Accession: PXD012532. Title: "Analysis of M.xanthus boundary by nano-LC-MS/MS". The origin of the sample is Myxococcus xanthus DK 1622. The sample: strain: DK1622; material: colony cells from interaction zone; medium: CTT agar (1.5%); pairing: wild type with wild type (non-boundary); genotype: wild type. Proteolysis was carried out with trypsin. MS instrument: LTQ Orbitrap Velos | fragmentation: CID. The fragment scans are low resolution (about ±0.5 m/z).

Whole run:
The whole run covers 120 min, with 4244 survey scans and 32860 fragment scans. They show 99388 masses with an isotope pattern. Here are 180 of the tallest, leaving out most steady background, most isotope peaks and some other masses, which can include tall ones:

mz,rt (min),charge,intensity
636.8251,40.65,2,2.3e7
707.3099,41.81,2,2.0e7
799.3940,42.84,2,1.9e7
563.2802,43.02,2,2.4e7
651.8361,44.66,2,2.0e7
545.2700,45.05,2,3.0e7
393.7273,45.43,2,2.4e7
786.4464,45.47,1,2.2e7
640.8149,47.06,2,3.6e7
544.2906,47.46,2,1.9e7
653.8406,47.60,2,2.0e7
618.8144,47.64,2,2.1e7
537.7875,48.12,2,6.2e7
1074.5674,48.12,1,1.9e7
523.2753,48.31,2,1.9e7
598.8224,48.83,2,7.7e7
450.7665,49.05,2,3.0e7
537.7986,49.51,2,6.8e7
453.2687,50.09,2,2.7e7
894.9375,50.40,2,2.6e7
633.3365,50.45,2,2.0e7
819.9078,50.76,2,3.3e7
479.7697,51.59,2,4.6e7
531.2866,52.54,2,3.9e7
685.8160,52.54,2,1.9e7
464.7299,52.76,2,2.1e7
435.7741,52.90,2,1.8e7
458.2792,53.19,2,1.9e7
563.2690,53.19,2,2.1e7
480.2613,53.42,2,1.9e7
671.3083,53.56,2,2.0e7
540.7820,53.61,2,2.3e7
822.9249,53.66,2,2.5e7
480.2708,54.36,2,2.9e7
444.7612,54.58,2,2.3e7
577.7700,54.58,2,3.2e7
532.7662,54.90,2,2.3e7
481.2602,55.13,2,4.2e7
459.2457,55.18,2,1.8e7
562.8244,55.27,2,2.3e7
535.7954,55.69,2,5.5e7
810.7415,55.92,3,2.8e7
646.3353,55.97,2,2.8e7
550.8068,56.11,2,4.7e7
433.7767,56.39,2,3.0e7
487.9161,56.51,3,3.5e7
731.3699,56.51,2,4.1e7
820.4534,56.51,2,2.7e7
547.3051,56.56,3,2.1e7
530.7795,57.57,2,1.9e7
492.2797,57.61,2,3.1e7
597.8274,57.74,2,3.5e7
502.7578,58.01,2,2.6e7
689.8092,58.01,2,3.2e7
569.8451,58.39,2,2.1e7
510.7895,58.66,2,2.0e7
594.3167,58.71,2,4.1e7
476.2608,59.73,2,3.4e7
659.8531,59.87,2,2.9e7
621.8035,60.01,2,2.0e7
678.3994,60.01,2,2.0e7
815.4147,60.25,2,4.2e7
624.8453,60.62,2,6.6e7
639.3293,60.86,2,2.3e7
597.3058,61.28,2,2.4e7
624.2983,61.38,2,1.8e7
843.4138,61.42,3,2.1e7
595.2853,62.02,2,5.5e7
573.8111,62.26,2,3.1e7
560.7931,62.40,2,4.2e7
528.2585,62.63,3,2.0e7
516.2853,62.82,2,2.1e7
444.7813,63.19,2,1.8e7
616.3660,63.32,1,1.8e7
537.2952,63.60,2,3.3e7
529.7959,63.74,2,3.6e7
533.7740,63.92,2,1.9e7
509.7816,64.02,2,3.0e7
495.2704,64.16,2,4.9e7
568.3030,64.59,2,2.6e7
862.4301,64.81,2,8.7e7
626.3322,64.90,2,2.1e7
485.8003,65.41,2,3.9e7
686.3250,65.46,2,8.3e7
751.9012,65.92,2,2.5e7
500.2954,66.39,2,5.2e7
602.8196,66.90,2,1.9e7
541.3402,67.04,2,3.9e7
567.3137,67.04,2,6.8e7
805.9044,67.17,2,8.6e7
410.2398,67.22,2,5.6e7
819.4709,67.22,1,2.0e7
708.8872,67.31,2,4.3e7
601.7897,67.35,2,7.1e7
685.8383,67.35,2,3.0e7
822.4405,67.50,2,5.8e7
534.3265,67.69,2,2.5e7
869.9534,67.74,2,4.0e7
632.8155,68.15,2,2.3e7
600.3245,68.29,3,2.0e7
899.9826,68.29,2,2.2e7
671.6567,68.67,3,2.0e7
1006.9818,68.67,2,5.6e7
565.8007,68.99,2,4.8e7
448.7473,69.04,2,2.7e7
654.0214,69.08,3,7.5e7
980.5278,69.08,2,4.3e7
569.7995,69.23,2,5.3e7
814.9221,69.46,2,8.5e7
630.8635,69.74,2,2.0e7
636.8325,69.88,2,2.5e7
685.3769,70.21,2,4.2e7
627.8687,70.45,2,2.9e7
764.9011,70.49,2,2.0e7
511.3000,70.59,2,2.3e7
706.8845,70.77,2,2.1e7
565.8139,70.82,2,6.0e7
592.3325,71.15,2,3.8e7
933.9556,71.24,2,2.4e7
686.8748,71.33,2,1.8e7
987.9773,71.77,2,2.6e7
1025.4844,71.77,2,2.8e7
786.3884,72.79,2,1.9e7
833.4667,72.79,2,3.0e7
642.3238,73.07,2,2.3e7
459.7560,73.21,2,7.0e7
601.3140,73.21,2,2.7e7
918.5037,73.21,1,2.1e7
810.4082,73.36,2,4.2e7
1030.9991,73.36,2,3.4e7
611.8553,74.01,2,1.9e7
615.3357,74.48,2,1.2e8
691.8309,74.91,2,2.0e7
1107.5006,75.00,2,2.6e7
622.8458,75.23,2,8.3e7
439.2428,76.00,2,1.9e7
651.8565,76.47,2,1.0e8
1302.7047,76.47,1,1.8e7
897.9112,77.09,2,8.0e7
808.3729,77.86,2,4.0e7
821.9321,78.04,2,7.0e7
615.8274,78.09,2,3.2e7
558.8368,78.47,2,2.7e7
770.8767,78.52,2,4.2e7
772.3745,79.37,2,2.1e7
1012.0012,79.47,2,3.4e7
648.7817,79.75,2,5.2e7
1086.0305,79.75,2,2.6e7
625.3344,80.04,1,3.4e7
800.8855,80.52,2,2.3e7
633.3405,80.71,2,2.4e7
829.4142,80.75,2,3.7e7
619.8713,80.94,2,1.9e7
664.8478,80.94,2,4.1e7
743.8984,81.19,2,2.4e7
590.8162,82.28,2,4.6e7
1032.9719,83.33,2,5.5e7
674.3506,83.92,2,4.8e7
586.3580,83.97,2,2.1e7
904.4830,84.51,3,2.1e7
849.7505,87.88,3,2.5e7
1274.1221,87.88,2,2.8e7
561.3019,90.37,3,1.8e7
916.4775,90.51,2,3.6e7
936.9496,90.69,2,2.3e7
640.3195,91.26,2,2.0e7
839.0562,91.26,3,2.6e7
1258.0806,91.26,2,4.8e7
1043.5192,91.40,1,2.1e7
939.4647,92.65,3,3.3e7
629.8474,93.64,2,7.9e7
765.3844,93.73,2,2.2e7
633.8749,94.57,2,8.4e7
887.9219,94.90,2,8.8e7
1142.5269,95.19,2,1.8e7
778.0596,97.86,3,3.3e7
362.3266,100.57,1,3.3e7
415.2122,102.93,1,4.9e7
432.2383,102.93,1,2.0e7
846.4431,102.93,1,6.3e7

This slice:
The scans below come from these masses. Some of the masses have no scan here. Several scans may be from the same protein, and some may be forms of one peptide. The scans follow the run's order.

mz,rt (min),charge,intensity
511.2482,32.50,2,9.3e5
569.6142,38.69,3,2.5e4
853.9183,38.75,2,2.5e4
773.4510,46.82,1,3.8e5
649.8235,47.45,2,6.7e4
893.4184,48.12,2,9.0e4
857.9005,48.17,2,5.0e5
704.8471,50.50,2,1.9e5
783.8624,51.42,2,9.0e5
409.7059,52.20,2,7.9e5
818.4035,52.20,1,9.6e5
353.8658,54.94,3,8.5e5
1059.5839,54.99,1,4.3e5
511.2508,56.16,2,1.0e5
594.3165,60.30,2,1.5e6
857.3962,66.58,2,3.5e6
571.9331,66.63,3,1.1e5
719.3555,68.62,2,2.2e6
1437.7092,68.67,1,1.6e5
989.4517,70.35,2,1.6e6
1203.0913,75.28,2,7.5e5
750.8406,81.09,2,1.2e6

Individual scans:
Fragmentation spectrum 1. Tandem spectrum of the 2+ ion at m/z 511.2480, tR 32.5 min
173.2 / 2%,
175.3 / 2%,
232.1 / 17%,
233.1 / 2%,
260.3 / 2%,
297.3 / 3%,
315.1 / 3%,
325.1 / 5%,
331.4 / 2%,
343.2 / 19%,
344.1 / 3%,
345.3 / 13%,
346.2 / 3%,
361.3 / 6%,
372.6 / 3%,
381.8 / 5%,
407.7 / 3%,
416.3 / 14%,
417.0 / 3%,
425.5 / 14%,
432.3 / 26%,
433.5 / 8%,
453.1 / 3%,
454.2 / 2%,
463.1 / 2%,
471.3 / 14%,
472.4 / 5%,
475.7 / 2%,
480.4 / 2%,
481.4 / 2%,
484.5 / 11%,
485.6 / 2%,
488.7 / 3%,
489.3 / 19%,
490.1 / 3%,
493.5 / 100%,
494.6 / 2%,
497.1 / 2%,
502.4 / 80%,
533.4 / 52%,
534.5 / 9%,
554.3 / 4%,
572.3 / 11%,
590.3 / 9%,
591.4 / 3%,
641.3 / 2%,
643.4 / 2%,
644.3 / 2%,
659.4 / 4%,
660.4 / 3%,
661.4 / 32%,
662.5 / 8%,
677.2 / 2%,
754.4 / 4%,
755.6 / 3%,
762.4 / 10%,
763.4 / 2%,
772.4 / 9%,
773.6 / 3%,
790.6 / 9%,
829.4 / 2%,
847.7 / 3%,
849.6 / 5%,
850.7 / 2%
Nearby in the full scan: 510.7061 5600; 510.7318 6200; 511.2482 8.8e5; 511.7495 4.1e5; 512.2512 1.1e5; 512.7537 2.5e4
ID: GDSTQTSLGR 99%
Fragment assignments:
173.2 / 2% ?,
175.3 / 2% ?,
232.1 / 17% a3 or y2,
233.1 / 2% ?,
260.3 / 2% ?,
297.3 / 3% ?,
315.1 / 3% ?,
325.1 / 5% ?,
331.4 / 2% ?,
343.2 / 19% b4-H2O,
344.1 / 3% ?,
345.3 / 13% y3,
346.2 / 3% ?,
361.3 / 6% b4,
372.6 / 3% ?,
381.8 / 5% y7²⁺,
407.7 / 3% ?,
416.3 / 14% y8-H2O²⁺,
417.0 / 3% ?,
425.5 / 14% y8²⁺,
432.3 / 26% y4,
433.5 / 8% y4 iso1,
453.1 / 3% ?,
454.2 / 2% ?,
463.1 / 2% ?,
471.3 / 14% b5-H2O,
472.4 / 5% b5-H2O iso1,
475.7 / 2% ?,
480.4 / 2% ?,
481.4 / 2% ?,
484.5 / 11% ?,
485.6 / 2% ?,
488.7 / 3% ?,
489.3 / 19% b5,
490.1 / 3% ?,
493.5 / 100% ?,
494.6 / 2% ?,
497.1 / 2% ?,
502.4 / 80% precursor-H2O²⁺,
533.4 / 52% y5,
534.5 / 9% y5 iso1,
554.3 / 4% ?,
572.3 / 11% b6-H2O,
590.3 / 9% b6,
591.4 / 3% b6 iso1,
641.3 / 2% ?,
643.4 / 2% y6-H2O,
644.3 / 2% ?,
659.4 / 4% b7-H2O,
660.4 / 3% ?,
661.4 / 32% y6,
662.5 / 8% y6 iso1,
677.2 / 2% b7,
754.4 / 4% ?,
755.6 / 3% ?,
762.4 / 10% y7,
763.4 / 2% y7 iso1,
772.4 / 9% b8-H2O,
773.6 / 3% ?,
790.6 / 9% b8,
829.4 / 2% b9-H2O,
847.7 / 3% ?,
849.6 / 5% y8,
850.7 / 2% y8 iso1

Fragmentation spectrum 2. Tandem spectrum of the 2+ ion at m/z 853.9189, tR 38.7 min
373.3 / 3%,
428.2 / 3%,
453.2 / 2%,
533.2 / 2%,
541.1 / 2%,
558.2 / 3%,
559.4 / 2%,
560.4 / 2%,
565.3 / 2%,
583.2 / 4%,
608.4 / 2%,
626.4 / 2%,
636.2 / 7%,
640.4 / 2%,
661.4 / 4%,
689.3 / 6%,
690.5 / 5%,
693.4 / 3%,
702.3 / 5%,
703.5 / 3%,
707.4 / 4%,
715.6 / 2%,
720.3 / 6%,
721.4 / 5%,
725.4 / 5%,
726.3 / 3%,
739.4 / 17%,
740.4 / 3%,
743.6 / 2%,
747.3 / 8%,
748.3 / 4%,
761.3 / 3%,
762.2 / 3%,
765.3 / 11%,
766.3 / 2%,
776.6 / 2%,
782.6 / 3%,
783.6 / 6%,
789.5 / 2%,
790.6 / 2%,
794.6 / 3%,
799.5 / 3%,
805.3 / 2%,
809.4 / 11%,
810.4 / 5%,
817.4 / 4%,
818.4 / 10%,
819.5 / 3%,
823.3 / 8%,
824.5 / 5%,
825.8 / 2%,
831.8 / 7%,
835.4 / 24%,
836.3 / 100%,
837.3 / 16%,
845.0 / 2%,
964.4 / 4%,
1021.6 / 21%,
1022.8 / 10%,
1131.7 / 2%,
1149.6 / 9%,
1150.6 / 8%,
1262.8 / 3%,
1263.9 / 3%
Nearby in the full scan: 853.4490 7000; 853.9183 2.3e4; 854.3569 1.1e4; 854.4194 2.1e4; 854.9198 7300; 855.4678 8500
ID: ANGSDIKGDSTQTSLGR 99%
Fragment assignments:
373.3 / 3% ?,
428.2 / 3% b5-NH3,
453.2 / 2% ?,
533.2 / 2% y5,
541.1 / 2% b6-NH3,
558.2 / 3% b6,
559.4 / 2% ?,
560.4 / 2% ?,
565.3 / 2% ?,
583.2 / 4% ?,
608.4 / 2% ?,
626.4 / 2% ?,
636.2 / 7% ?,
640.4 / 2% ?,
661.4 / 4% y6,
689.3 / 6% ?,
690.5 / 5% ?,
693.4 / 3% ?,
702.3 / 5% ?,
703.5 / 3% ?,
707.4 / 4% ?,
715.6 / 2% ?,
720.3 / 6% ?,
721.4 / 5% ?,
725.4 / 5% b8-H2O,
726.3 / 3% ?,
739.4 / 17% ?,
740.4 / 3% ?,
743.6 / 2% ?,
747.3 / 8% ?,
748.3 / 4% ?,
761.3 / 3% ?,
762.2 / 3% ?,
765.3 / 11% ?,
766.3 / 2% ?,
776.6 / 2% ?,
782.6 / 3% ?,
783.6 / 6% ?,
789.5 / 2% ?,
790.6 / 2% ?,
794.6 / 3% ?,
799.5 / 3% ?,
805.3 / 2% ?,
809.4 / 11% y16-H2O²⁺,
810.4 / 5% ?,
817.4 / 4% ?,
818.4 / 10% y16²⁺,
819.5 / 3% ?,
823.3 / 8% ?,
824.5 / 5% ?,
825.8 / 2% ?,
831.8 / 7% ?,
835.4 / 24% ?,
836.3 / 100% ?,
837.3 / 16% ?,
845.0 / 2% ?,
964.4 / 4% y9,
1021.6 / 21% y10,
1022.8 / 10% y10 iso1,
1131.7 / 2% y11-H2O,
1149.6 / 9% y11,
1150.6 / 8% y11 iso1,
1262.8 / 3% y12,
1263.9 / 3% ?

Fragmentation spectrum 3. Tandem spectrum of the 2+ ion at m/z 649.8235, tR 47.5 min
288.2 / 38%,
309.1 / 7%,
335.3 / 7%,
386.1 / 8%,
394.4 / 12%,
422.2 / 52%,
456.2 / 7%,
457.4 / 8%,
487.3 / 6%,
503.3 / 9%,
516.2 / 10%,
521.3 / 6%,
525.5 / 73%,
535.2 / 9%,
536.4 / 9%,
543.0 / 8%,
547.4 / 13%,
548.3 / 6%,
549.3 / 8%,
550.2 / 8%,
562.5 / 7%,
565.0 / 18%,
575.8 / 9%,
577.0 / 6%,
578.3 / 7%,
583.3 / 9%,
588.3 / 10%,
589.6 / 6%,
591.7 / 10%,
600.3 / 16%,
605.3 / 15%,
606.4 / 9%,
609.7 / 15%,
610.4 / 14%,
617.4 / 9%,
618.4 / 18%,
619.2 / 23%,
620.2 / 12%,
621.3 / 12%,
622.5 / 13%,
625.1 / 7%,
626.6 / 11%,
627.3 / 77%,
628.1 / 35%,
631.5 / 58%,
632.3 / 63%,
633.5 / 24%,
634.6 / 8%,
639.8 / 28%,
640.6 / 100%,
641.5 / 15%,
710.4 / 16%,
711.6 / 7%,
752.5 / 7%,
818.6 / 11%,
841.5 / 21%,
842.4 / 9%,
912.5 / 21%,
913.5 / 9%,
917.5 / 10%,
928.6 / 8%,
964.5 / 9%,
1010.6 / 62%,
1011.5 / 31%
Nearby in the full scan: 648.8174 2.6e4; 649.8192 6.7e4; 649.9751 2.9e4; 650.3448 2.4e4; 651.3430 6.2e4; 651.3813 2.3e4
ID: VAAEEDHLVMGK 50%; else SSIPHPDFTAAR 5%
More than one sequence is compatible with the scan.
Fragment assignments (best match):
288.2 / 38% ?,
309.1 / 7% ?,
335.3 / 7% y3,
386.1 / 8% ?,
394.4 / 12% ?,
422.2 / 52% ?,
456.2 / 7% ?,
457.4 / 8% ?,
487.3 / 6% ?,
503.3 / 9% ?,
516.2 / 10% ?,
521.3 / 6% ?,
525.5 / 73% ?,
535.2 / 9% ?,
536.4 / 9% ?,
543.0 / 8% ?,
547.4 / 13% y5,
548.3 / 6% y5 iso1,
549.3 / 8% ?,
550.2 / 8% ?,
562.5 / 7% ?,
565.0 / 18% y10²⁺,
575.8 / 9% ?,
577.0 / 6% ?,
578.3 / 7% ?,
583.3 / 9% ?,
588.3 / 10% ?,
589.6 / 6% ?,
591.7 / 10% ?,
600.3 / 16% y11²⁺,
605.3 / 15% ?,
606.4 / 9% ?,
609.7 / 15% ?,
610.4 / 14% ?,
617.4 / 9% ?,
618.4 / 18% ?,
619.2 / 23% ?,
620.2 / 12% ?,
621.3 / 12% ?,
622.5 / 13% ?,
625.1 / 7% ?,
626.6 / 11% ?,
627.3 / 77% ?,
628.1 / 35% ?,
631.5 / 58% ?,
632.3 / 63% ?,
633.5 / 24% ?,
634.6 / 8% ?,
639.8 / 28% ?,
640.6 / 100% precursor-H2O²⁺,
641.5 / 15% ?,
710.4 / 16% ?,
711.6 / 7% ?,
752.5 / 7% b7,
818.6 / 11% ?,
841.5 / 21% ?,
842.4 / 9% ?,
912.5 / 21% ?,
913.5 / 9% ?,
917.5 / 10% ?,
928.6 / 8% y8,
964.5 / 9% b9,
1010.6 / 62% ?,
1011.5 / 31% ?

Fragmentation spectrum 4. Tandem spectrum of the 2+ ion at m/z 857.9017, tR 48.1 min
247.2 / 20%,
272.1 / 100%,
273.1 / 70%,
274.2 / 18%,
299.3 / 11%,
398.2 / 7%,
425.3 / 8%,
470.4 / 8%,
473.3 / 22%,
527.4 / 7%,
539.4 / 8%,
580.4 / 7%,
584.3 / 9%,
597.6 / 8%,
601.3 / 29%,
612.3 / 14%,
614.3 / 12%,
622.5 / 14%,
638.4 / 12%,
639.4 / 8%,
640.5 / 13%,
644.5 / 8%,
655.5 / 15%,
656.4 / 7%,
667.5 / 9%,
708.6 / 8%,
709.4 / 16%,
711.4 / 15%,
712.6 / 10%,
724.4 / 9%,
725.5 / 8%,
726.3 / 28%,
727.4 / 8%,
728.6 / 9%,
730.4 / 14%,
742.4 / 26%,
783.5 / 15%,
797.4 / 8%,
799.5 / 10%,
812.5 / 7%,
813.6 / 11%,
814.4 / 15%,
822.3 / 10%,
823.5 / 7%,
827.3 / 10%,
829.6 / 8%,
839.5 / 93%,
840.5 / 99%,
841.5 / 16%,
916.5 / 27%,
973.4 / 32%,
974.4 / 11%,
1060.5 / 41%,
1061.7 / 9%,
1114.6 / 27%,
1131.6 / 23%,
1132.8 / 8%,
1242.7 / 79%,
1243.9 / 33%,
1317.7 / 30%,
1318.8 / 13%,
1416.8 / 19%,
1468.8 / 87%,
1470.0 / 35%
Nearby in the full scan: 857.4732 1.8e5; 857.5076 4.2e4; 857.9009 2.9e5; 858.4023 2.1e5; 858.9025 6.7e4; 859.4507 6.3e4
ID: AQVVGEASGGEEKPEPM 99%
Fragment assignments:
247.2 / 20% y2,
272.1 / 100% ?,
273.1 / 70% ?,
274.2 / 18% ?,
299.3 / 11% b3,
398.2 / 7% b4,
425.3 / 8% ?,
470.4 / 8% ?,
473.3 / 22% y4,
527.4 / 7% ?,
539.4 / 8% ?,
580.4 / 7% ?,
584.3 / 9% b6 or y5-NH3,
597.6 / 8% ?,
601.3 / 29% y5,
612.3 / 14% ?,
614.3 / 12% ?,
622.5 / 14% ?,
638.4 / 12% b7-NH3,
639.4 / 8% ?,
640.5 / 13% ?,
644.5 / 8% ?,
655.5 / 15% b7,
656.4 / 7% b7 iso1,
667.5 / 9% ?,
708.6 / 8% ?,
709.4 / 16% ?,
711.4 / 15% ?,
712.6 / 10% ?,
724.4 / 9% b8-H2O,
725.5 / 8% ?,
726.3 / 28% ?,
727.4 / 8% ?,
728.6 / 9% ?,
730.4 / 14% y6,
742.4 / 26% b8,
783.5 / 15% b16²⁺,
797.4 / 8% ?,
799.5 / 10% b9,
812.5 / 7% ?,
813.6 / 11% y16-H2O²⁺,
814.4 / 15% ?,
822.3 / 10% ?,
823.5 / 7% ?,
827.3 / 10% ?,
829.6 / 8% ?,
839.5 / 93% b10-NH3,
840.5 / 99% ?,
841.5 / 16% ?,
916.5 / 27% y8,
973.4 / 32% y9,
974.4 / 11% y9 iso1,
1060.5 / 41% y10,
1061.7 / 9% ?,
1114.6 / 27% b12,
1131.6 / 23% y11,
1132.8 / 8% y11 iso1,
1242.7 / 79% b13,
1243.9 / 33% b13 iso1,
1317.7 / 30% y13,
1318.8 / 13% y13 iso1,
1416.8 / 19% y14,
1468.8 / 87% b15,
1470.0 / 35% ?

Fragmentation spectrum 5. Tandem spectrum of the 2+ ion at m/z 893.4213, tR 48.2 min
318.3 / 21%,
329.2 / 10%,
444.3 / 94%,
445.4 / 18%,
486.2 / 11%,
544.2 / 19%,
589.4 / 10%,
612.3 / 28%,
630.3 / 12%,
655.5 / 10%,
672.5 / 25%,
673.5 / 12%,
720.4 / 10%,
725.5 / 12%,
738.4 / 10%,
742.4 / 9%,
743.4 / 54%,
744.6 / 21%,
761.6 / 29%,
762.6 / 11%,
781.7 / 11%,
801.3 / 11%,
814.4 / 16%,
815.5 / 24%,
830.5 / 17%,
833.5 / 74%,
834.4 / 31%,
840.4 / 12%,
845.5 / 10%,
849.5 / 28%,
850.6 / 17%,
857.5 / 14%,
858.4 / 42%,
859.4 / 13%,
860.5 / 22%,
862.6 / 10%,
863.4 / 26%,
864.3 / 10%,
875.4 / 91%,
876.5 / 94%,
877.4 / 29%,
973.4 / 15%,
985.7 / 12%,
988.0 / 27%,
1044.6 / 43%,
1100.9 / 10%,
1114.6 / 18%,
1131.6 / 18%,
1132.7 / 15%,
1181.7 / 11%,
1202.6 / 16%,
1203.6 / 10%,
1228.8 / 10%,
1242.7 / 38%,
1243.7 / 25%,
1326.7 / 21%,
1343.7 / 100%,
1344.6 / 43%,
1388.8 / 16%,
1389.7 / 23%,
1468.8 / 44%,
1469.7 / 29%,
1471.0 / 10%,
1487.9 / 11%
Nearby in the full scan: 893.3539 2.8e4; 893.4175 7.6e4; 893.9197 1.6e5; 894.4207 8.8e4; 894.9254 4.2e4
Compared with scan 4, the neutral mass is about 71.04 Da heavier. Recurring here: scan 4's b7, b8, b12, b13 and b15. Shifted by that mass: scan 4's y2 to 318.3 (y3 here), y4 to 544.2 (y5 here), y5 to 672.5 (y6 here), y6 to 801.3 (y7 here), y9 to 1044.6 (y10 here).
ID: AQVVGEASGGEEKPEPMA 98%
Fragment assignments:
318.3 / 21% y3,
329.2 / 10% ?,
444.3 / 94% ?,
445.4 / 18% ?,
486.2 / 11% ?,
544.2 / 19% y5,
589.4 / 10% ?,
612.3 / 28% ?,
630.3 / 12% ?,
655.5 / 10% b7,
672.5 / 25% y6,
673.5 / 12% y6 iso1,
720.4 / 10% ?,
725.5 / 12% b8-NH3,
738.4 / 10% ?,
742.4 / 9% b8,
743.4 / 54% ?,
744.6 / 21% ?,
761.6 / 29% ?,
762.6 / 11% ?,
781.7 / 11% ?,
801.3 / 11% y7,
814.4 / 16% ?,
815.5 / 24% ?,
830.5 / 17% ?,
833.5 / 74% ?,
834.4 / 31% ?,
840.4 / 12% ?,
845.5 / 10% ?,
849.5 / 28% ?,
850.6 / 17% ?,
857.5 / 14% ?,
858.4 / 42% ?,
859.4 / 13% ?,
860.5 / 22% ?,
862.6 / 10% ?,
863.4 / 26% ?,
864.3 / 10% ?,
875.4 / 91% ?,
876.5 / 94% ?,
877.4 / 29% ?,
973.4 / 15% ?,
985.7 / 12% b11,
988.0 / 27% ?,
1044.6 / 43% y10,
1100.9 / 10% ?,
1114.6 / 18% b12,
1131.6 / 18% y11,
1132.7 / 15% y11 iso1,
1181.7 / 11% ?,
1202.6 / 16% y12,
1203.6 / 10% y12 iso1,
1228.8 / 10% ?,
1242.7 / 38% b13,
1243.7 / 25% b13 iso1,
1326.7 / 21% ?,
1343.7 / 100% ?,
1344.6 / 43% ?,
1388.8 / 16% y14,
1389.7 / 23% ?,
1468.8 / 44% b15,
1469.7 / 29% b15 iso1,
1471.0 / 10% ?,
1487.9 / 11% y15

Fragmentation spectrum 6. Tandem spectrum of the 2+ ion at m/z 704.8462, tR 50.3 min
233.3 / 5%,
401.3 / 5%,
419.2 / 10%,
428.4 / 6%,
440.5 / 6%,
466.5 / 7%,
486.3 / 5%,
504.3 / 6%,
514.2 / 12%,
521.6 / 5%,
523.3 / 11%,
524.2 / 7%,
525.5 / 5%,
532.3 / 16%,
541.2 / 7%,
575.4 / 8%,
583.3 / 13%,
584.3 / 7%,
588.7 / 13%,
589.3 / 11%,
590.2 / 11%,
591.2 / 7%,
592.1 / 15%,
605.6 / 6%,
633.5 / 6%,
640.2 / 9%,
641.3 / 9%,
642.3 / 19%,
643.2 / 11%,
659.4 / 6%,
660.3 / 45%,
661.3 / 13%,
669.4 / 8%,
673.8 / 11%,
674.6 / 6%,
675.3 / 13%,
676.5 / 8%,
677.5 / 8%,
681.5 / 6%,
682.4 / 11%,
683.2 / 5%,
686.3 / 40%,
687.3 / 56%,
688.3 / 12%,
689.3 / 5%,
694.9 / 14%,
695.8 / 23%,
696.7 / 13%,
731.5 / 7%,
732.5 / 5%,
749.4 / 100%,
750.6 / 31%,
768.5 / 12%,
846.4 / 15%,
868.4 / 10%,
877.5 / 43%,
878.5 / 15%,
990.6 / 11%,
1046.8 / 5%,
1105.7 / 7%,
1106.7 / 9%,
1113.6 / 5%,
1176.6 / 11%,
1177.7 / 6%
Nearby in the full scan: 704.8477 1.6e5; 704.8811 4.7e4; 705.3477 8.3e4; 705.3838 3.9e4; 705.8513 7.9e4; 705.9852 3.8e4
ID: TMADIQPEGPPPR 99%
Fragment assignments:
233.3 / 5% b2,
401.3 / 5% b4-H2O,
419.2 / 10% b4,
428.4 / 6% ?,
440.5 / 6% ?,
466.5 / 7% ?,
486.3 / 5% ?,
504.3 / 6% a5,
514.2 / 12% b5-H2O,
521.6 / 5% ?,
523.3 / 11% y5,
524.2 / 7% ?,
525.5 / 5% ?,
532.3 / 16% b5,
541.2 / 7% ?,
575.4 / 8% ?,
583.3 / 13% ?,
584.3 / 7% ?,
588.7 / 13% ?,
589.3 / 11% ?,
590.2 / 11% ?,
591.2 / 7% ?,
592.1 / 15% ?,
605.6 / 6% ?,
633.5 / 6% ?,
640.2 / 9% ?,
641.3 / 9% ?,
642.3 / 19% b6-H2O,
643.2 / 11% ?,
659.4 / 6% ?,
660.3 / 45% b6,
661.3 / 13% b6 iso1,
669.4 / 8% ?,
673.8 / 11% ?,
674.6 / 6% ?,
675.3 / 13% ?,
676.5 / 8% ?,
677.5 / 8% ?,
681.5 / 6% ?,
682.4 / 11% ?,
683.2 / 5% ?,
686.3 / 40% ?,
687.3 / 56% ?,
688.3 / 12% ?,
689.3 / 5% ?,
694.9 / 14% ?,
695.8 / 23% precursor-H2O²⁺,
696.7 / 13% ?,
731.5 / 7% y7-H2O,
732.5 / 5% ?,
749.4 / 100% y7,
750.6 / 31% y7 iso1,
768.5 / 12% ?,
846.4 / 15% ?,
868.4 / 10% b8-H2O,
877.5 / 43% y8,
878.5 / 15% y8 iso1,
990.6 / 11% y9,
1046.8 / 5% ?,
1105.7 / 7% ?,
1106.7 / 9% ?,
1113.6 / 5% ?,
1176.6 / 11% y11,
1177.7 / 6% y11 iso1

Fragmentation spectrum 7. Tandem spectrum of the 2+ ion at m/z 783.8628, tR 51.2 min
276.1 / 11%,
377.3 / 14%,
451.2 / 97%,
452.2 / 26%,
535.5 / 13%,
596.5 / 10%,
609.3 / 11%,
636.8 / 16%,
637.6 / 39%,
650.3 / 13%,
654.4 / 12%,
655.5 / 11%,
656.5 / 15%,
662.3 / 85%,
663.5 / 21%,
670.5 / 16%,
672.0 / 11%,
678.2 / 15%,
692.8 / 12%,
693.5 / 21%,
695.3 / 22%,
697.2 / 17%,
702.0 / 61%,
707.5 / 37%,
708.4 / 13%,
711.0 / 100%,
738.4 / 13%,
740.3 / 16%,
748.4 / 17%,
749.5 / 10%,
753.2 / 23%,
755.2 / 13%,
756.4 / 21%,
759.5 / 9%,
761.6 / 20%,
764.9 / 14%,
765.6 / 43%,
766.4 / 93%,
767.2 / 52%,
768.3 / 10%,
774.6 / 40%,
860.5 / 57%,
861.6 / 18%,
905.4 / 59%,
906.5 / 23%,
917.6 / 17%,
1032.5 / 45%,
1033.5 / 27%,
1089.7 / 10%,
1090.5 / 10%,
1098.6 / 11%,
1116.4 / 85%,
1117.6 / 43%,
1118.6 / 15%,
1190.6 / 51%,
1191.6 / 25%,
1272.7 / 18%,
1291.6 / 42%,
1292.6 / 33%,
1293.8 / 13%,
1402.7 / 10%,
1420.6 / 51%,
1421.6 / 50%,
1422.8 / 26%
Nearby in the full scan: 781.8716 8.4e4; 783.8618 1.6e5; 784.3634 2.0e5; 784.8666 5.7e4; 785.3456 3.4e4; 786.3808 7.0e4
ID: FFRPNPTGDGTTEQ 99%
Fragment assignments:
276.1 / 11% y2,
377.3 / 14% ?,
451.2 / 97% b3,
452.2 / 26% b3 iso1,
535.5 / 13% ?,
596.5 / 10% ?,
609.3 / 11% ?,
636.8 / 16% y12²⁺,
637.6 / 39% ?,
650.3 / 13% y6,
654.4 / 12% ?,
655.5 / 11% ?,
656.5 / 15% ?,
662.3 / 85% b5,
663.5 / 21% b5 iso1,
670.5 / 16% ?,
672.0 / 11% ?,
678.2 / 15% ?,
692.8 / 12% ?,
693.5 / 21% ?,
695.3 / 22% ?,
697.2 / 17% ?,
702.0 / 61% ?,
707.5 / 37% y7,
708.4 / 13% y7 iso1,
711.0 / 100% ?,
738.4 / 13% ?,
740.3 / 16% ?,
748.4 / 17% ?,
749.5 / 10% ?,
753.2 / 23% ?,
755.2 / 13% ?,
756.4 / 21% ?,
759.5 / 9% b6,
761.6 / 20% ?,
764.9 / 14% ?,
765.6 / 43% ?,
766.4 / 93% ?,
767.2 / 52% ?,
768.3 / 10% ?,
774.6 / 40% precursor-H2O²⁺,
860.5 / 57% b7,
861.6 / 18% b7 iso1,
905.4 / 59% y9,
906.5 / 23% y9 iso1,
917.6 / 17% ?,
1032.5 / 45% b9,
1033.5 / 27% b9 iso1,
1089.7 / 10% ?,
1090.5 / 10% ?,
1098.6 / 11% ?,
1116.4 / 85% y11,
1117.6 / 43% y11 iso1,
1118.6 / 15% ?,
1190.6 / 51% b11,
1191.6 / 25% b11 iso1,
1272.7 / 18% ?,
1291.6 / 42% b12,
1292.6 / 33% b12 iso1,
1293.8 / 13% ?,
1402.7 / 10% ?,
1420.6 / 51% b13,
1421.6 / 50% b13 iso1,
1422.8 / 26% ?

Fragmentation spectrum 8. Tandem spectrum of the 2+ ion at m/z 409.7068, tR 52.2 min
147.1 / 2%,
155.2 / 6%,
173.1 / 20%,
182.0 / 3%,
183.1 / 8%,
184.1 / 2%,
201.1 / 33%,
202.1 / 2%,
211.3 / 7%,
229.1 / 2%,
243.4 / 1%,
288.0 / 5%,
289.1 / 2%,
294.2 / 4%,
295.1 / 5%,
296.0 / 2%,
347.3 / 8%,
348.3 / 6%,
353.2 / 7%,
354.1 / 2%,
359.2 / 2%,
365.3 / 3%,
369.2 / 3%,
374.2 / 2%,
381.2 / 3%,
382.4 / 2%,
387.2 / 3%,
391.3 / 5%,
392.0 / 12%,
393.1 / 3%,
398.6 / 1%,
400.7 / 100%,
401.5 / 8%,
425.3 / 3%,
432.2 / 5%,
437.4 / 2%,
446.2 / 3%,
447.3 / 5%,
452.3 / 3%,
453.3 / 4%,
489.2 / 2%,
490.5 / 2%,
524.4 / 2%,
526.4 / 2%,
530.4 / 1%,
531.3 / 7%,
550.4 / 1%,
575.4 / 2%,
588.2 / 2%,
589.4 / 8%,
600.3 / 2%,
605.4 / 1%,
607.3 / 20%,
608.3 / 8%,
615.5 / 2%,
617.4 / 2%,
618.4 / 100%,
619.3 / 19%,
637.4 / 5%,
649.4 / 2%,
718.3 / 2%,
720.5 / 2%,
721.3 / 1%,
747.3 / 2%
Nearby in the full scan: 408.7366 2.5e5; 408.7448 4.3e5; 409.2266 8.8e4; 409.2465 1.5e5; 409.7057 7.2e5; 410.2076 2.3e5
ID: AESVHLY 99%
Fragment assignments:
147.1 / 2% ?,
155.2 / 6% ?,
173.1 / 20% a2,
182.0 / 3% y1,
183.1 / 8% b2-H2O,
184.1 / 2% ?,
201.1 / 33% b2,
202.1 / 2% ?,
211.3 / 7% ?,
229.1 / 2% ?,
243.4 / 1% ?,
288.0 / 5% b3,
289.1 / 2% ?,
294.2 / 4% ?,
295.1 / 5% y2,
296.0 / 2% ?,
347.3 / 8% ?,
348.3 / 6% ?,
353.2 / 7% ?,
354.1 / 2% ?,
359.2 / 2% ?,
365.3 / 3% ?,
369.2 / 3% b4-H2O,
374.2 / 2% y6²⁺,
381.2 / 3% ?,
382.4 / 2% ?,
387.2 / 3% b4,
391.3 / 5% ?,
392.0 / 12% ?,
393.1 / 3% ?,
398.6 / 1% ?,
400.7 / 100% precursor-H2O²⁺,
401.5 / 8% ?,
425.3 / 3% ?,
432.2 / 5% y3,
437.4 / 2% ?,
446.2 / 3% ?,
447.3 / 5% ?,
452.3 / 3% ?,
453.3 / 4% ?,
489.2 / 2% ?,
490.5 / 2% ?,
524.4 / 2% ?,
526.4 / 2% ?,
530.4 / 1% ?,
531.3 / 7% y4,
550.4 / 1% ?,
575.4 / 2% ?,
588.2 / 2% ?,
589.4 / 8% ?,
600.3 / 2% ?,
605.4 / 1% ?,
607.3 / 20% ?,
608.3 / 8% ?,
615.5 / 2% ?,
617.4 / 2% ?,
618.4 / 100% y5,
619.3 / 19% ?,
637.4 / 5% b6,
649.4 / 2% ?,
718.3 / 2% ?,
720.5 / 2% ?,
721.3 / 1% ?,
747.3 / 2% y6

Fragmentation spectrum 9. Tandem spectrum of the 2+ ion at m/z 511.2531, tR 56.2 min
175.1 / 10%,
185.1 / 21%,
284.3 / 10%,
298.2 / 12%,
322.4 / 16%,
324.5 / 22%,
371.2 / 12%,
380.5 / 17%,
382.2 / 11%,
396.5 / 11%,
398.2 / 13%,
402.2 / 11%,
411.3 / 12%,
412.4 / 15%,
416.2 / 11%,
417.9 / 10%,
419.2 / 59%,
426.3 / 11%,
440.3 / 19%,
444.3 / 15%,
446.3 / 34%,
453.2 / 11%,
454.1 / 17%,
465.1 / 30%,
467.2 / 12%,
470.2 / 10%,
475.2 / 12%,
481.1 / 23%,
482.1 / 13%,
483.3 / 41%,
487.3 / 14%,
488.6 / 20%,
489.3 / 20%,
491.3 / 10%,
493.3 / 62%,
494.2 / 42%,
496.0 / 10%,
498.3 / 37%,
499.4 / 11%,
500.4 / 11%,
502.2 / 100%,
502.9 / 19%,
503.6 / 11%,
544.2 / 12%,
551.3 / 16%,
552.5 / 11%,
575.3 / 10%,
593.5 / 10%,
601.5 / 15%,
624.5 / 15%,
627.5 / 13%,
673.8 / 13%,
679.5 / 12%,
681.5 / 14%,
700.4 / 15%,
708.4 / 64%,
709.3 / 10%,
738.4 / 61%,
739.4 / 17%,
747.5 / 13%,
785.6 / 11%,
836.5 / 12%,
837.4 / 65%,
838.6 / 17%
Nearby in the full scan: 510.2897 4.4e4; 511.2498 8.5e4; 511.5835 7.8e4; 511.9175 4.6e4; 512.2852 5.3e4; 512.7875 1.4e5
ID: IAVGEDDFR 99%
Fragment assignments:
175.1 / 10% y1,
185.1 / 21% b2,
284.3 / 10% b3,
298.2 / 12% ?,
322.4 / 16% y2,
324.5 / 22% ?,
371.2 / 12% ?,
380.5 / 17% ?,
382.2 / 11% ?,
396.5 / 11% ?,
398.2 / 13% ?,
402.2 / 11% ?,
411.3 / 12% ?,
412.4 / 15% ?,
416.2 / 11% ?,
417.9 / 10% ?,
419.2 / 59% y7²⁺,
426.3 / 11% ?,
440.3 / 19% ?,
444.3 / 15% ?,
446.3 / 34% ?,
453.2 / 11% ?,
454.1 / 17% ?,
465.1 / 30% ?,
467.2 / 12% ?,
470.2 / 10% b5,
475.2 / 12% ?,
481.1 / 23% ?,
482.1 / 13% ?,
483.3 / 41% ?,
487.3 / 14% ?,
488.6 / 20% ?,
489.3 / 20% ?,
491.3 / 10% ?,
493.3 / 62% ?,
494.2 / 42% ?,
496.0 / 10% ?,
498.3 / 37% ?,
499.4 / 11% ?,
500.4 / 11% ?,
502.2 / 100% precursor-H2O²⁺,
502.9 / 19% ?,
503.6 / 11% ?,
544.2 / 12% ?,
551.3 / 16% ?,
552.5 / 11% ?,
575.3 / 10% ?,
593.5 / 10% ?,
601.5 / 15% ?,
624.5 / 15% ?,
627.5 / 13% ?,
673.8 / 13% ?,
679.5 / 12% ?,
681.5 / 14% y5,
700.4 / 15% b7,
708.4 / 64% ?,
709.3 / 10% ?,
738.4 / 61% y6,
739.4 / 17% y6 iso1,
747.5 / 13% ?,
785.6 / 11% ?,
836.5 / 12% ?,
837.4 / 65% y7,
838.6 / 17% y7 iso1

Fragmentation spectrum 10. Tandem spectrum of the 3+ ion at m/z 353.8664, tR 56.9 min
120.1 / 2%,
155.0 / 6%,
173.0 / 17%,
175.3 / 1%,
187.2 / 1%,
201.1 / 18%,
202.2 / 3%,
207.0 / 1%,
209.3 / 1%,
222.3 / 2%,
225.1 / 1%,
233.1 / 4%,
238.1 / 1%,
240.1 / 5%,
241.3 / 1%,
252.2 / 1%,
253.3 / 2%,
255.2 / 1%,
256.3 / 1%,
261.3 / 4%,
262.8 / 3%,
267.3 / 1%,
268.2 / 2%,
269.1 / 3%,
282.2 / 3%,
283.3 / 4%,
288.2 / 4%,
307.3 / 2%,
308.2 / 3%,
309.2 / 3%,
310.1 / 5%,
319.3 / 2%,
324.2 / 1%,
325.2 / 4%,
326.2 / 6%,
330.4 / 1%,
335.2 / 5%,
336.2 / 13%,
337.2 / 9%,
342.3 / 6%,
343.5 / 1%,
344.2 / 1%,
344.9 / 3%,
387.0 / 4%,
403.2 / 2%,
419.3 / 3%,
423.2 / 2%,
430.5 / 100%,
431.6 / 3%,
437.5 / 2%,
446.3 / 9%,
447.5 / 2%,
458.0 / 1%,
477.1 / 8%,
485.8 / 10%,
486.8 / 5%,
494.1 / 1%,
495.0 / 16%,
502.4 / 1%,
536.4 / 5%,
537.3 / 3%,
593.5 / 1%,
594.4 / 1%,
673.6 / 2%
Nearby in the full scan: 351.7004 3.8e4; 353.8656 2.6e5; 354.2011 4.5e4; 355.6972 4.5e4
Relative to scan 8, this peptide measures about 241.18 Da heavier. Shared peaks include scan 8's b2 and b3. Shifted by that mass, divided by the ion's charge: that scan's y2 to 536.4 (y4 here), y6²⁺ to 495.0 (y8²⁺ here).
ID: AESVHLYLK 99%
Fragment assignments:
120.1 / 2% ?,
155.0 / 6% ?,
173.0 / 17% a2,
175.3 / 1% ?,
187.2 / 1% ?,
201.1 / 18% b2,
202.2 / 3% ?,
207.0 / 1% ?,
209.3 / 1% ?,
222.3 / 2% ?,
225.1 / 1% ?,
233.1 / 4% ?,
238.1 / 1% ?,
240.1 / 5% ?,
241.3 / 1% ?,
252.2 / 1% ?,
253.3 / 2% ?,
255.2 / 1% ?,
256.3 / 1% ?,
261.3 / 4% ?,
262.8 / 3% b5²⁺,
267.3 / 1% ?,
268.2 / 2% ?,
269.1 / 3% ?,
282.2 / 3% ?,
283.3 / 4% ?,
288.2 / 4% b3,
307.3 / 2% ?,
308.2 / 3% ?,
309.2 / 3% ?,
310.1 / 5% ?,
319.3 / 2% b6²⁺,
324.2 / 1% ?,
325.2 / 4% ?,
326.2 / 6% ?,
330.4 / 1% ?,
335.2 / 5% ?,
336.2 / 13% ?,
337.2 / 9% ?,
342.3 / 6% ?,
343.5 / 1% ?,
344.2 / 1% ?,
344.9 / 3% ?,
387.0 / 4% ?,
403.2 / 2% ?,
419.3 / 3% ?,
423.2 / 2% ?,
430.5 / 100% y7²⁺,
431.6 / 3% ?,
437.5 / 2% ?,
446.3 / 9% ?,
447.5 / 2% ?,
458.0 / 1% ?,
477.1 / 8% ?,
485.8 / 10% y8-H2O²⁺,
486.8 / 5% ?,
494.1 / 1% ?,
495.0 / 16% y8²⁺,
502.4 / 1% ?,
536.4 / 5% y4,
537.3 / 3% ?,
593.5 / 1% ?,
594.4 / 1% ?,
673.6 / 2% ?

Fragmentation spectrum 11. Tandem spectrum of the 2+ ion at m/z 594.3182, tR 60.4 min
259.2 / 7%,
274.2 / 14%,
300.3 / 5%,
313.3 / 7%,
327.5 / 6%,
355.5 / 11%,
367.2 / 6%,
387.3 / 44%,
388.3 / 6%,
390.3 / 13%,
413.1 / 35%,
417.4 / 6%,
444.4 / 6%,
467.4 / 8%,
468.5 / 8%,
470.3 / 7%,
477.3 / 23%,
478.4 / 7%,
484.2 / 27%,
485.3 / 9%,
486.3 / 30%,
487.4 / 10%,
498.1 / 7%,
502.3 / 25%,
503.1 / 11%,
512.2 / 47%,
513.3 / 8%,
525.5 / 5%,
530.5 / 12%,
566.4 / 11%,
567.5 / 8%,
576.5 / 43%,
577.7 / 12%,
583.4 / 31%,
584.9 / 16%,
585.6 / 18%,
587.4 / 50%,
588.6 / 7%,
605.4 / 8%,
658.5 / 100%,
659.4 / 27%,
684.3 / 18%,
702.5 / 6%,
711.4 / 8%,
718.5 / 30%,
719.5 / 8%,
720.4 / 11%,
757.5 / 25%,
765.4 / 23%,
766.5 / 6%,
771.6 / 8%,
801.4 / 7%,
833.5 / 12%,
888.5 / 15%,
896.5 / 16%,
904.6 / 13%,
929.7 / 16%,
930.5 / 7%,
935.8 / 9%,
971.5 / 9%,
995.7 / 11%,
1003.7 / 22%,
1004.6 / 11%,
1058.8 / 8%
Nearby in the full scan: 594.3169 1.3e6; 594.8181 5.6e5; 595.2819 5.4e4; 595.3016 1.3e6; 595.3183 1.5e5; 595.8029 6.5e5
ID: EEGDVATVLVR 99%
Fragment assignments:
259.2 / 7% b2,
274.2 / 14% y2,
300.3 / 5% ?,
313.3 / 7% ?,
327.5 / 6% ?,
355.5 / 11% ?,
367.2 / 6% ?,
387.3 / 44% y3,
388.3 / 6% y3 iso1,
390.3 / 13% ?,
413.1 / 35% b4-H2O,
417.4 / 6% ?,
444.4 / 6% ?,
467.4 / 8% ?,
468.5 / 8% ?,
470.3 / 7% ?,
477.3 / 23% ?,
478.4 / 7% ?,
484.2 / 27% ?,
485.3 / 9% ?,
486.3 / 30% y4,
487.4 / 10% y4 iso1,
498.1 / 7% ?,
502.3 / 25% a5,
503.1 / 11% ?,
512.2 / 47% b5-H2O,
513.3 / 8% b5-H2O iso1,
525.5 / 5% ?,
530.5 / 12% ?,
566.4 / 11% ?,
567.5 / 8% ?,
576.5 / 43% ?,
577.7 / 12% ?,
583.4 / 31% ?,
584.9 / 16% ?,
585.6 / 18% precursor-H2O²⁺,
587.4 / 50% y5,
588.6 / 7% y5 iso1,
605.4 / 8% ?,
658.5 / 100% y6,
659.4 / 27% y6 iso1,
684.3 / 18% b7-H2O,
702.5 / 6% ?,
711.4 / 8% ?,
718.5 / 30% ?,
719.5 / 8% ?,
720.4 / 11% ?,
757.5 / 25% y7,
765.4 / 23% ?,
766.5 / 6% ?,
771.6 / 8% ?,
801.4 / 7% b8,
833.5 / 12% ?,
888.5 / 15% ?,
896.5 / 16% b9-H2O,
904.6 / 13% ?,
929.7 / 16% ?,
930.5 / 7% ?,
935.8 / 9% ?,
971.5 / 9% ?,
995.7 / 11% ?,
1003.7 / 22% ?,
1004.6 / 11% ?,
1058.8 / 8% ?

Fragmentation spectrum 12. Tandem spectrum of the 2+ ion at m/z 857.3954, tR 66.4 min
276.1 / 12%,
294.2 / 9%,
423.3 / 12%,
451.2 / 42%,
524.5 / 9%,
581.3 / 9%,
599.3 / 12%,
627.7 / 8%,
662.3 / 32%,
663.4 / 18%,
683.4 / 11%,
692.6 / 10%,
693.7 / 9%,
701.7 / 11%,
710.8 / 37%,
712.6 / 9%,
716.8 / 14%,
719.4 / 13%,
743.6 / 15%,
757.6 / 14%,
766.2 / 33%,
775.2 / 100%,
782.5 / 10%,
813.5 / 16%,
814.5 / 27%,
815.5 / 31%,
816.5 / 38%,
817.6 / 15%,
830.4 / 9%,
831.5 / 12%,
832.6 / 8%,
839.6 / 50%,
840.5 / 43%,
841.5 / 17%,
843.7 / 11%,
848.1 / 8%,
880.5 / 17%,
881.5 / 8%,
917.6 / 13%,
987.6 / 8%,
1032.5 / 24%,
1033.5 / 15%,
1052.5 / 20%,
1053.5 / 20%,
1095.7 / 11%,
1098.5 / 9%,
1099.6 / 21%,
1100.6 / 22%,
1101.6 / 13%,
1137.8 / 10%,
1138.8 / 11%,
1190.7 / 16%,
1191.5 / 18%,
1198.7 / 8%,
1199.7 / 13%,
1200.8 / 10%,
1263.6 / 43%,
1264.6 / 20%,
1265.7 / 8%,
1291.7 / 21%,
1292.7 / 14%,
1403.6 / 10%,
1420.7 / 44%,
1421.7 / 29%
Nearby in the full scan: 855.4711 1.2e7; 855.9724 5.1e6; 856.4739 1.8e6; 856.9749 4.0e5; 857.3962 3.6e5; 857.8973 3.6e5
Compared with scan 7, the neutral mass is about 147.07 Da heavier. Recurring here: scan 7's b3, b5, b9, b11, b12 and b13. Shifted by that mass: that scan's y9 to 1052.5 (y10 here), y11 to 1263.6 (y12 here).
ID: FFRPNPTGDGTTEQF 99%
Fragment assignments:
276.1 / 12% y2-H2O,
294.2 / 9% y2,
423.3 / 12% y3 or a3,
451.2 / 42% b3,
524.5 / 9% ?,
581.3 / 9% ?,
599.3 / 12% ?,
627.7 / 8% ?,
662.3 / 32% b5,
663.4 / 18% b5 iso1,
683.4 / 11% ?,
692.6 / 10% ?,
693.7 / 9% ?,
701.7 / 11% ?,
710.8 / 37% ?,
712.6 / 9% ?,
716.8 / 14% ?,
719.4 / 13% ?,
743.6 / 15% ?,
757.6 / 14% ?,
766.2 / 33% ?,
775.2 / 100% b14²⁺ or y14-H2O²⁺,
782.5 / 10% ?,
813.5 / 16% ?,
814.5 / 27% ?,
815.5 / 31% ?,
816.5 / 38% ?,
817.6 / 15% ?,
830.4 / 9% ?,
831.5 / 12% ?,
832.6 / 8% ?,
839.6 / 50% ?,
840.5 / 43% ?,
841.5 / 17% ?,
843.7 / 11% ?,
848.1 / 8% ?,
880.5 / 17% ?,
881.5 / 8% ?,
917.6 / 13% b8,
987.6 / 8% ?,
1032.5 / 24% b9,
1033.5 / 15% b9 iso1,
1052.5 / 20% y10,
1053.5 / 20% ?,
1095.7 / 11% ?,
1098.5 / 9% ?,
1099.6 / 21% ?,
1100.6 / 22% ?,
1101.6 / 13% ?,
1137.8 / 10% ?,
1138.8 / 11% ?,
1190.7 / 16% b11,
1191.5 / 18% ?,
1198.7 / 8% ?,
1199.7 / 13% ?,
1200.8 / 10% ?,
1263.6 / 43% y12,
1264.6 / 20% y12 iso1,
1265.7 / 8% ?,
1291.7 / 21% b12,
1292.7 / 14% b12 iso1,
1403.6 / 10% ?,
1420.7 / 44% b13,
1421.7 / 29% b13 iso1

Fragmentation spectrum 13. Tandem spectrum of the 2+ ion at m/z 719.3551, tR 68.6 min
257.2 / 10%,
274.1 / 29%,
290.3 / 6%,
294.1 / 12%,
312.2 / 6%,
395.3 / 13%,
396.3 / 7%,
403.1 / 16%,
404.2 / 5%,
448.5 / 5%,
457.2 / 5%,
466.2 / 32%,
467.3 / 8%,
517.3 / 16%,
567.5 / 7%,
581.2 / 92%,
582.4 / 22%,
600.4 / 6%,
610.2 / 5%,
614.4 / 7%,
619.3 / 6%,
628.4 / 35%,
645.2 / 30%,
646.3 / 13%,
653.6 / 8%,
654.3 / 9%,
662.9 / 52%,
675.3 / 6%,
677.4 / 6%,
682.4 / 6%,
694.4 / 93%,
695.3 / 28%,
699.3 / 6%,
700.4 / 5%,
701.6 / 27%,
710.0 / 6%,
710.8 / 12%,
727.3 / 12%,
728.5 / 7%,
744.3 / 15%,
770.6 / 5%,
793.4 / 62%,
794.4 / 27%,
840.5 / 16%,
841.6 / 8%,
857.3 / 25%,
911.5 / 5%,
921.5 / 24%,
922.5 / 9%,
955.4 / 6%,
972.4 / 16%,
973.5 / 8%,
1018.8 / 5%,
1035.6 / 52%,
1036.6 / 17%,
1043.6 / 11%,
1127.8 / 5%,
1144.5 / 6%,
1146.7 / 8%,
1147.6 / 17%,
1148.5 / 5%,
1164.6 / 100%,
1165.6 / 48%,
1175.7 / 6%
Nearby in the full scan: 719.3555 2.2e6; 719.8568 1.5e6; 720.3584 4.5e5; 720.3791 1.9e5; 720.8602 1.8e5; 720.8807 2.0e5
ID: LC[Carbamidomethyl]ENQVIDATFK 99%
Fragment assignments:
257.2 / 10% ?,
274.1 / 29% b2,
290.3 / 6% ?,
294.1 / 12% y2,
312.2 / 6% ?,
395.3 / 13% y3,
396.3 / 7% ?,
403.1 / 16% b3,
404.2 / 5% b3 iso1,
448.5 / 5% ?,
457.2 / 5% ?,
466.2 / 32% y4,
467.3 / 8% y4 iso1,
517.3 / 16% b4,
567.5 / 7% ?,
581.2 / 92% y5,
582.4 / 22% y5 iso1,
600.4 / 6% ?,
610.2 / 5% ?,
614.4 / 7% ?,
619.3 / 6% ?,
628.4 / 35% ?,
645.2 / 30% b5,
646.3 / 13% b5 iso1,
653.6 / 8% ?,
654.3 / 9% ?,
662.9 / 52% y11²⁺,
675.3 / 6% ?,
677.4 / 6% y6-NH3,
682.4 / 6% ?,
694.4 / 93% y6,
695.3 / 28% y6 iso1,
699.3 / 6% ?,
700.4 / 5% ?,
701.6 / 27% ?,
710.0 / 6% ?,
710.8 / 12% ?,
727.3 / 12% b6-NH3,
728.5 / 7% b6-NH3 iso1,
744.3 / 15% b6,
770.6 / 5% ?,
793.4 / 62% y7,
794.4 / 27% y7 iso1,
840.5 / 16% ?,
841.6 / 8% ?,
857.3 / 25% b7,
911.5 / 5% ?,
921.5 / 24% y8,
922.5 / 9% y8 iso1,
955.4 / 6% b8-NH3,
972.4 / 16% b8,
973.5 / 8% b8 iso1,
1018.8 / 5% ?,
1035.6 / 52% y9,
1036.6 / 17% y9 iso1,
1043.6 / 11% ?,
1127.8 / 5% ?,
1144.5 / 6% b10,
1146.7 / 8% ?,
1147.6 / 17% y10-NH3,
1148.5 / 5% y10-NH3 iso1,
1164.6 / 100% y10,
1165.6 / 48% y10 iso1,
1175.7 / 6% ?

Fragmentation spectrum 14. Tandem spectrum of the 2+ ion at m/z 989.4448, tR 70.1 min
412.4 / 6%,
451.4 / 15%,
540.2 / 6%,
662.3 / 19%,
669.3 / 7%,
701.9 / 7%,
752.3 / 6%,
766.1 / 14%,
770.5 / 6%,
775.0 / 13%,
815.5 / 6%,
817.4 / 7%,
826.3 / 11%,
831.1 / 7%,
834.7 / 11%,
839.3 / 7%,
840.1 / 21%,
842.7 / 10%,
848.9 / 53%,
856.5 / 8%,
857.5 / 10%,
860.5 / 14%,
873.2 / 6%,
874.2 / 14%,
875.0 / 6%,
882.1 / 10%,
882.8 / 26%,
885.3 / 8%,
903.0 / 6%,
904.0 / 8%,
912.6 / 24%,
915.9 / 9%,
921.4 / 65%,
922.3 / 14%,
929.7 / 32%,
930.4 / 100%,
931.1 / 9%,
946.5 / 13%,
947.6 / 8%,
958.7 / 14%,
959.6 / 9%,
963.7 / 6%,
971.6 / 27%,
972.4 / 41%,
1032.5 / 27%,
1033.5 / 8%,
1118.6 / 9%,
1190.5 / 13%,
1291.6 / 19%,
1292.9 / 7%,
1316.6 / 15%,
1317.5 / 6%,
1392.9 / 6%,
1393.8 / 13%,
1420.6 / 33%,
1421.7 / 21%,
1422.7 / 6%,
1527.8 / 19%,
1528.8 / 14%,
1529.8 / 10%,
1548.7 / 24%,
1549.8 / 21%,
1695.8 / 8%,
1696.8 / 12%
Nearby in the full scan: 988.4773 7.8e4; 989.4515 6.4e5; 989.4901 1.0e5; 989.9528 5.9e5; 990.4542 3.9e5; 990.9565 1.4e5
Compared with scan 12, the neutral mass is about 264.10 Da heavier. Recurring here: scan 12's b5, b9, b11, b12 and b13. Moved by the same mass: scan 12's y10 to 1316.6 (y12 here).
ID: FFRPNPTGDGTTEQFYT 99%
Fragment assignments:
412.4 / 6% ?,
451.4 / 15% ?,
540.2 / 6% y4-H2O,
662.3 / 19% b5,
669.3 / 7% y5-H2O,
701.9 / 7% ?,
752.3 / 6% ?,
766.1 / 14% ?,
770.5 / 6% y6-H2O,
775.0 / 13% b14²⁺,
815.5 / 6% ?,
817.4 / 7% ?,
826.3 / 11% ?,
831.1 / 7% ?,
834.7 / 11% ?,
839.3 / 7% ?,
840.1 / 21% ?,
842.7 / 10% y15²⁺,
848.9 / 53% b15²⁺,
856.5 / 8% ?,
857.5 / 10% ?,
860.5 / 14% b7,
873.2 / 6% ?,
874.2 / 14% ?,
875.0 / 6% ?,
882.1 / 10% ?,
882.8 / 26% ?,
885.3 / 8% ?,
903.0 / 6% ?,
904.0 / 8% ?,
912.6 / 24% ?,
915.9 / 9% y16²⁺,
921.4 / 65% ?,
922.3 / 14% ?,
929.7 / 32% ?,
930.4 / 100% b16²⁺,
931.1 / 9% ?,
946.5 / 13% y8,
947.6 / 8% y8 iso1,
958.7 / 14% ?,
959.6 / 9% ?,
963.7 / 6% ?,
971.6 / 27% ?,
972.4 / 41% ?,
1032.5 / 27% b9,
1033.5 / 8% b9 iso1,
1118.6 / 9% y10,
1190.5 / 13% b11,
1291.6 / 19% b12,
1292.9 / 7% ?,
1316.6 / 15% y12,
1317.5 / 6% y12 iso1,
1392.9 / 6% ?,
1393.8 / 13% ?,
1420.6 / 33% b13,
1421.7 / 21% b13 iso1,
1422.7 / 6% ?,
1527.8 / 19% ?,
1528.8 / 14% ?,
1529.8 / 10% ?,
1548.7 / 24% b14,
1549.8 / 21% b14 iso1,
1695.8 / 8% b15,
1696.8 / 12% ?

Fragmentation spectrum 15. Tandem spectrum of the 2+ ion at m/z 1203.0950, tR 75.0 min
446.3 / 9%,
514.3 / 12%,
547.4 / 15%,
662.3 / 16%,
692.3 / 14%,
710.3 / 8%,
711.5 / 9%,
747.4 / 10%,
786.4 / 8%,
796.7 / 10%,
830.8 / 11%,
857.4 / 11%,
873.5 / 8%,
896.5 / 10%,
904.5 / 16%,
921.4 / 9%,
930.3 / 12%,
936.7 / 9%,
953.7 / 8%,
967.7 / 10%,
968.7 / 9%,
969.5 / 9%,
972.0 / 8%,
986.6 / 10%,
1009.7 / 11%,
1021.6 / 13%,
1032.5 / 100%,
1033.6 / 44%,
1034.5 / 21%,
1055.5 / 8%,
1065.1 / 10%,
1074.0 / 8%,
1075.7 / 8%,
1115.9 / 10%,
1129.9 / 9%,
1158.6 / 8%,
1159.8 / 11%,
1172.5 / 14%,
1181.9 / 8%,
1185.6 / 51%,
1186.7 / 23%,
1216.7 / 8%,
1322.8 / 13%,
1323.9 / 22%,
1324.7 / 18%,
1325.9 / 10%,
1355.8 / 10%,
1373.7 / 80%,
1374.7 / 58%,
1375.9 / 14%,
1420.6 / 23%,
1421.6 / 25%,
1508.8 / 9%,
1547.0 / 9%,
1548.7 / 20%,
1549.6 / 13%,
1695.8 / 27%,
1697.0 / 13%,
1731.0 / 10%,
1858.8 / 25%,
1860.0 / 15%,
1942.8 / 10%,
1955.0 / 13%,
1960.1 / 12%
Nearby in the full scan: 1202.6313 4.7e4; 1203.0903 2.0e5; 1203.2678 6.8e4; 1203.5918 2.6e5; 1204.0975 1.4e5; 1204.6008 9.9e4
Against scan 14, this peptide measures about 427.30 Da heavier. Shared peaks include scan 14's b5, b9, b13, b14 and b15. Moved by the same mass: scan 14's y8 to 1373.7 (y12 here).
ID: FFRPNPTGDGTTEQFYTVSIK 99%
Fragment assignments:
446.3 / 9% y4,
514.3 / 12% ?,
547.4 / 15% y5,
662.3 / 16% b5,
692.3 / 14% ?,
710.3 / 8% y6,
711.5 / 9% ?,
747.4 / 10% ?,
786.4 / 8% ?,
796.7 / 10% ?,
830.8 / 11% ?,
857.4 / 11% y7,
873.5 / 8% ?,
896.5 / 10% ?,
904.5 / 16% ?,
921.4 / 9% ?,
930.3 / 12% ?,
936.7 / 9% ?,
953.7 / 8% ?,
967.7 / 10% ?,
968.7 / 9% ?,
969.5 / 9% ?,
972.0 / 8% ?,
986.6 / 10% ?,
1009.7 / 11% ?,
1021.6 / 13% ?,
1032.5 / 100% b9,
1033.6 / 44% b9 iso1,
1034.5 / 21% ?,
1055.5 / 8% ?,
1065.1 / 10% ?,
1074.0 / 8% ?,
1075.7 / 8% ?,
1115.9 / 10% ?,
1129.9 / 9% ?,
1158.6 / 8% ?,
1159.8 / 11% ?,
1172.5 / 14% b11-H2O,
1181.9 / 8% ?,
1185.6 / 51% ?,
1186.7 / 23% ?,
1216.7 / 8% ?,
1322.8 / 13% ?,
1323.9 / 22% ?,
1324.7 / 18% ?,
1325.9 / 10% ?,
1355.8 / 10% ?,
1373.7 / 80% y12,
1374.7 / 58% y12 iso1,
1375.9 / 14% ?,
1420.6 / 23% b13,
1421.6 / 25% b13 iso1,
1508.8 / 9% ?,
1547.0 / 9% ?,
1548.7 / 20% b14,
1549.6 / 13% b14 iso1,
1695.8 / 27% b15,
1697.0 / 13% ?,
1731.0 / 10% ?,
1858.8 / 25% b16,
1860.0 / 15% b16 iso1,
1942.8 / 10% b17-NH3,
1955.0 / 13% y18,
1960.1 / 12% ?

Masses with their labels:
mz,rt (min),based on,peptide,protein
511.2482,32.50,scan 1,GDSTQTSLGR,Protein ImpD (Q1D303)
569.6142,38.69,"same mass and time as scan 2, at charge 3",ANGSDIKGDSTQTSLGR,Protein ImpD (Q1D303)
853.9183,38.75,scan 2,ANGSDIKGDSTQTSLGR,Protein ImpD (Q1D303)
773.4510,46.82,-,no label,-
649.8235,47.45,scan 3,VAAEEDHLVMGK (uncertain),"Uncharacterized protein (Q1CZF4), if the peptide is right"
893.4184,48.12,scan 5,AQVVGEASGGEEKPEPMA,Lipoprotein (Q1D094)
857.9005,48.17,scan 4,AQVVGEASGGEEKPEPM,Lipoprotein (Q1D094)
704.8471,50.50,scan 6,TMADIQPEGPPPR,Uncharacterized protein (Q1CZF4)
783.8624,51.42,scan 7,FFRPNPTGDGTTEQ,Protein ImpD (Q1D303)
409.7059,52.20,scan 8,AESVHLY,Protein ImpD (Q1D303)
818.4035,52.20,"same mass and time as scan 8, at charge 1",AESVHLY,Protein ImpD (Q1D303)
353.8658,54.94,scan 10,AESVHLYLK,Protein ImpD (Q1D303)
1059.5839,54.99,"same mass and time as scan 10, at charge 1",AESVHLYLK,Protein ImpD (Q1D303)
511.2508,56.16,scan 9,IAVGEDDFR,Uncharacterized protein (Q1DCB3)
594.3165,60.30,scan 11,EEGDVATVLVR,Lipoprotein (Q1D094)
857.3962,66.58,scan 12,FFRPNPTGDGTTEQF,Protein ImpD (Q1D303)
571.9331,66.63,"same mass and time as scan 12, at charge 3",FFRPNPTGDGTTEQF,Protein ImpD (Q1D303)
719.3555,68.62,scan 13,LC[Carbamidomethyl]ENQVIDATFK,Protein ImpD (Q1D303)
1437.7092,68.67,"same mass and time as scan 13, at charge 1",LC[Carbamidomethyl]ENQVIDATFK,Protein ImpD (Q1D303)
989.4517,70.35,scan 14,FFRPNPTGDGTTEQFYT,Protein ImpD (Q1D303)
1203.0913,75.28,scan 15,FFRPNPTGDGTTEQFYTVSIK,Protein ImpD (Q1D303)
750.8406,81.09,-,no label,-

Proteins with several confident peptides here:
- Scans 1, 2, 7, 8, 10, 12, 13, 14 and 15: 9 peptides of Protein ImpD (MXAN_4809, Q1D303). These scans cover residues 2-27 and 77-109 of its 163 residues.
- Scans 4, 5 and 11: 3 peptides of Lipoprotein (MXAN_5792, Q1D094). These scans cover residues 65-82 and 102-112 of its 139 residues.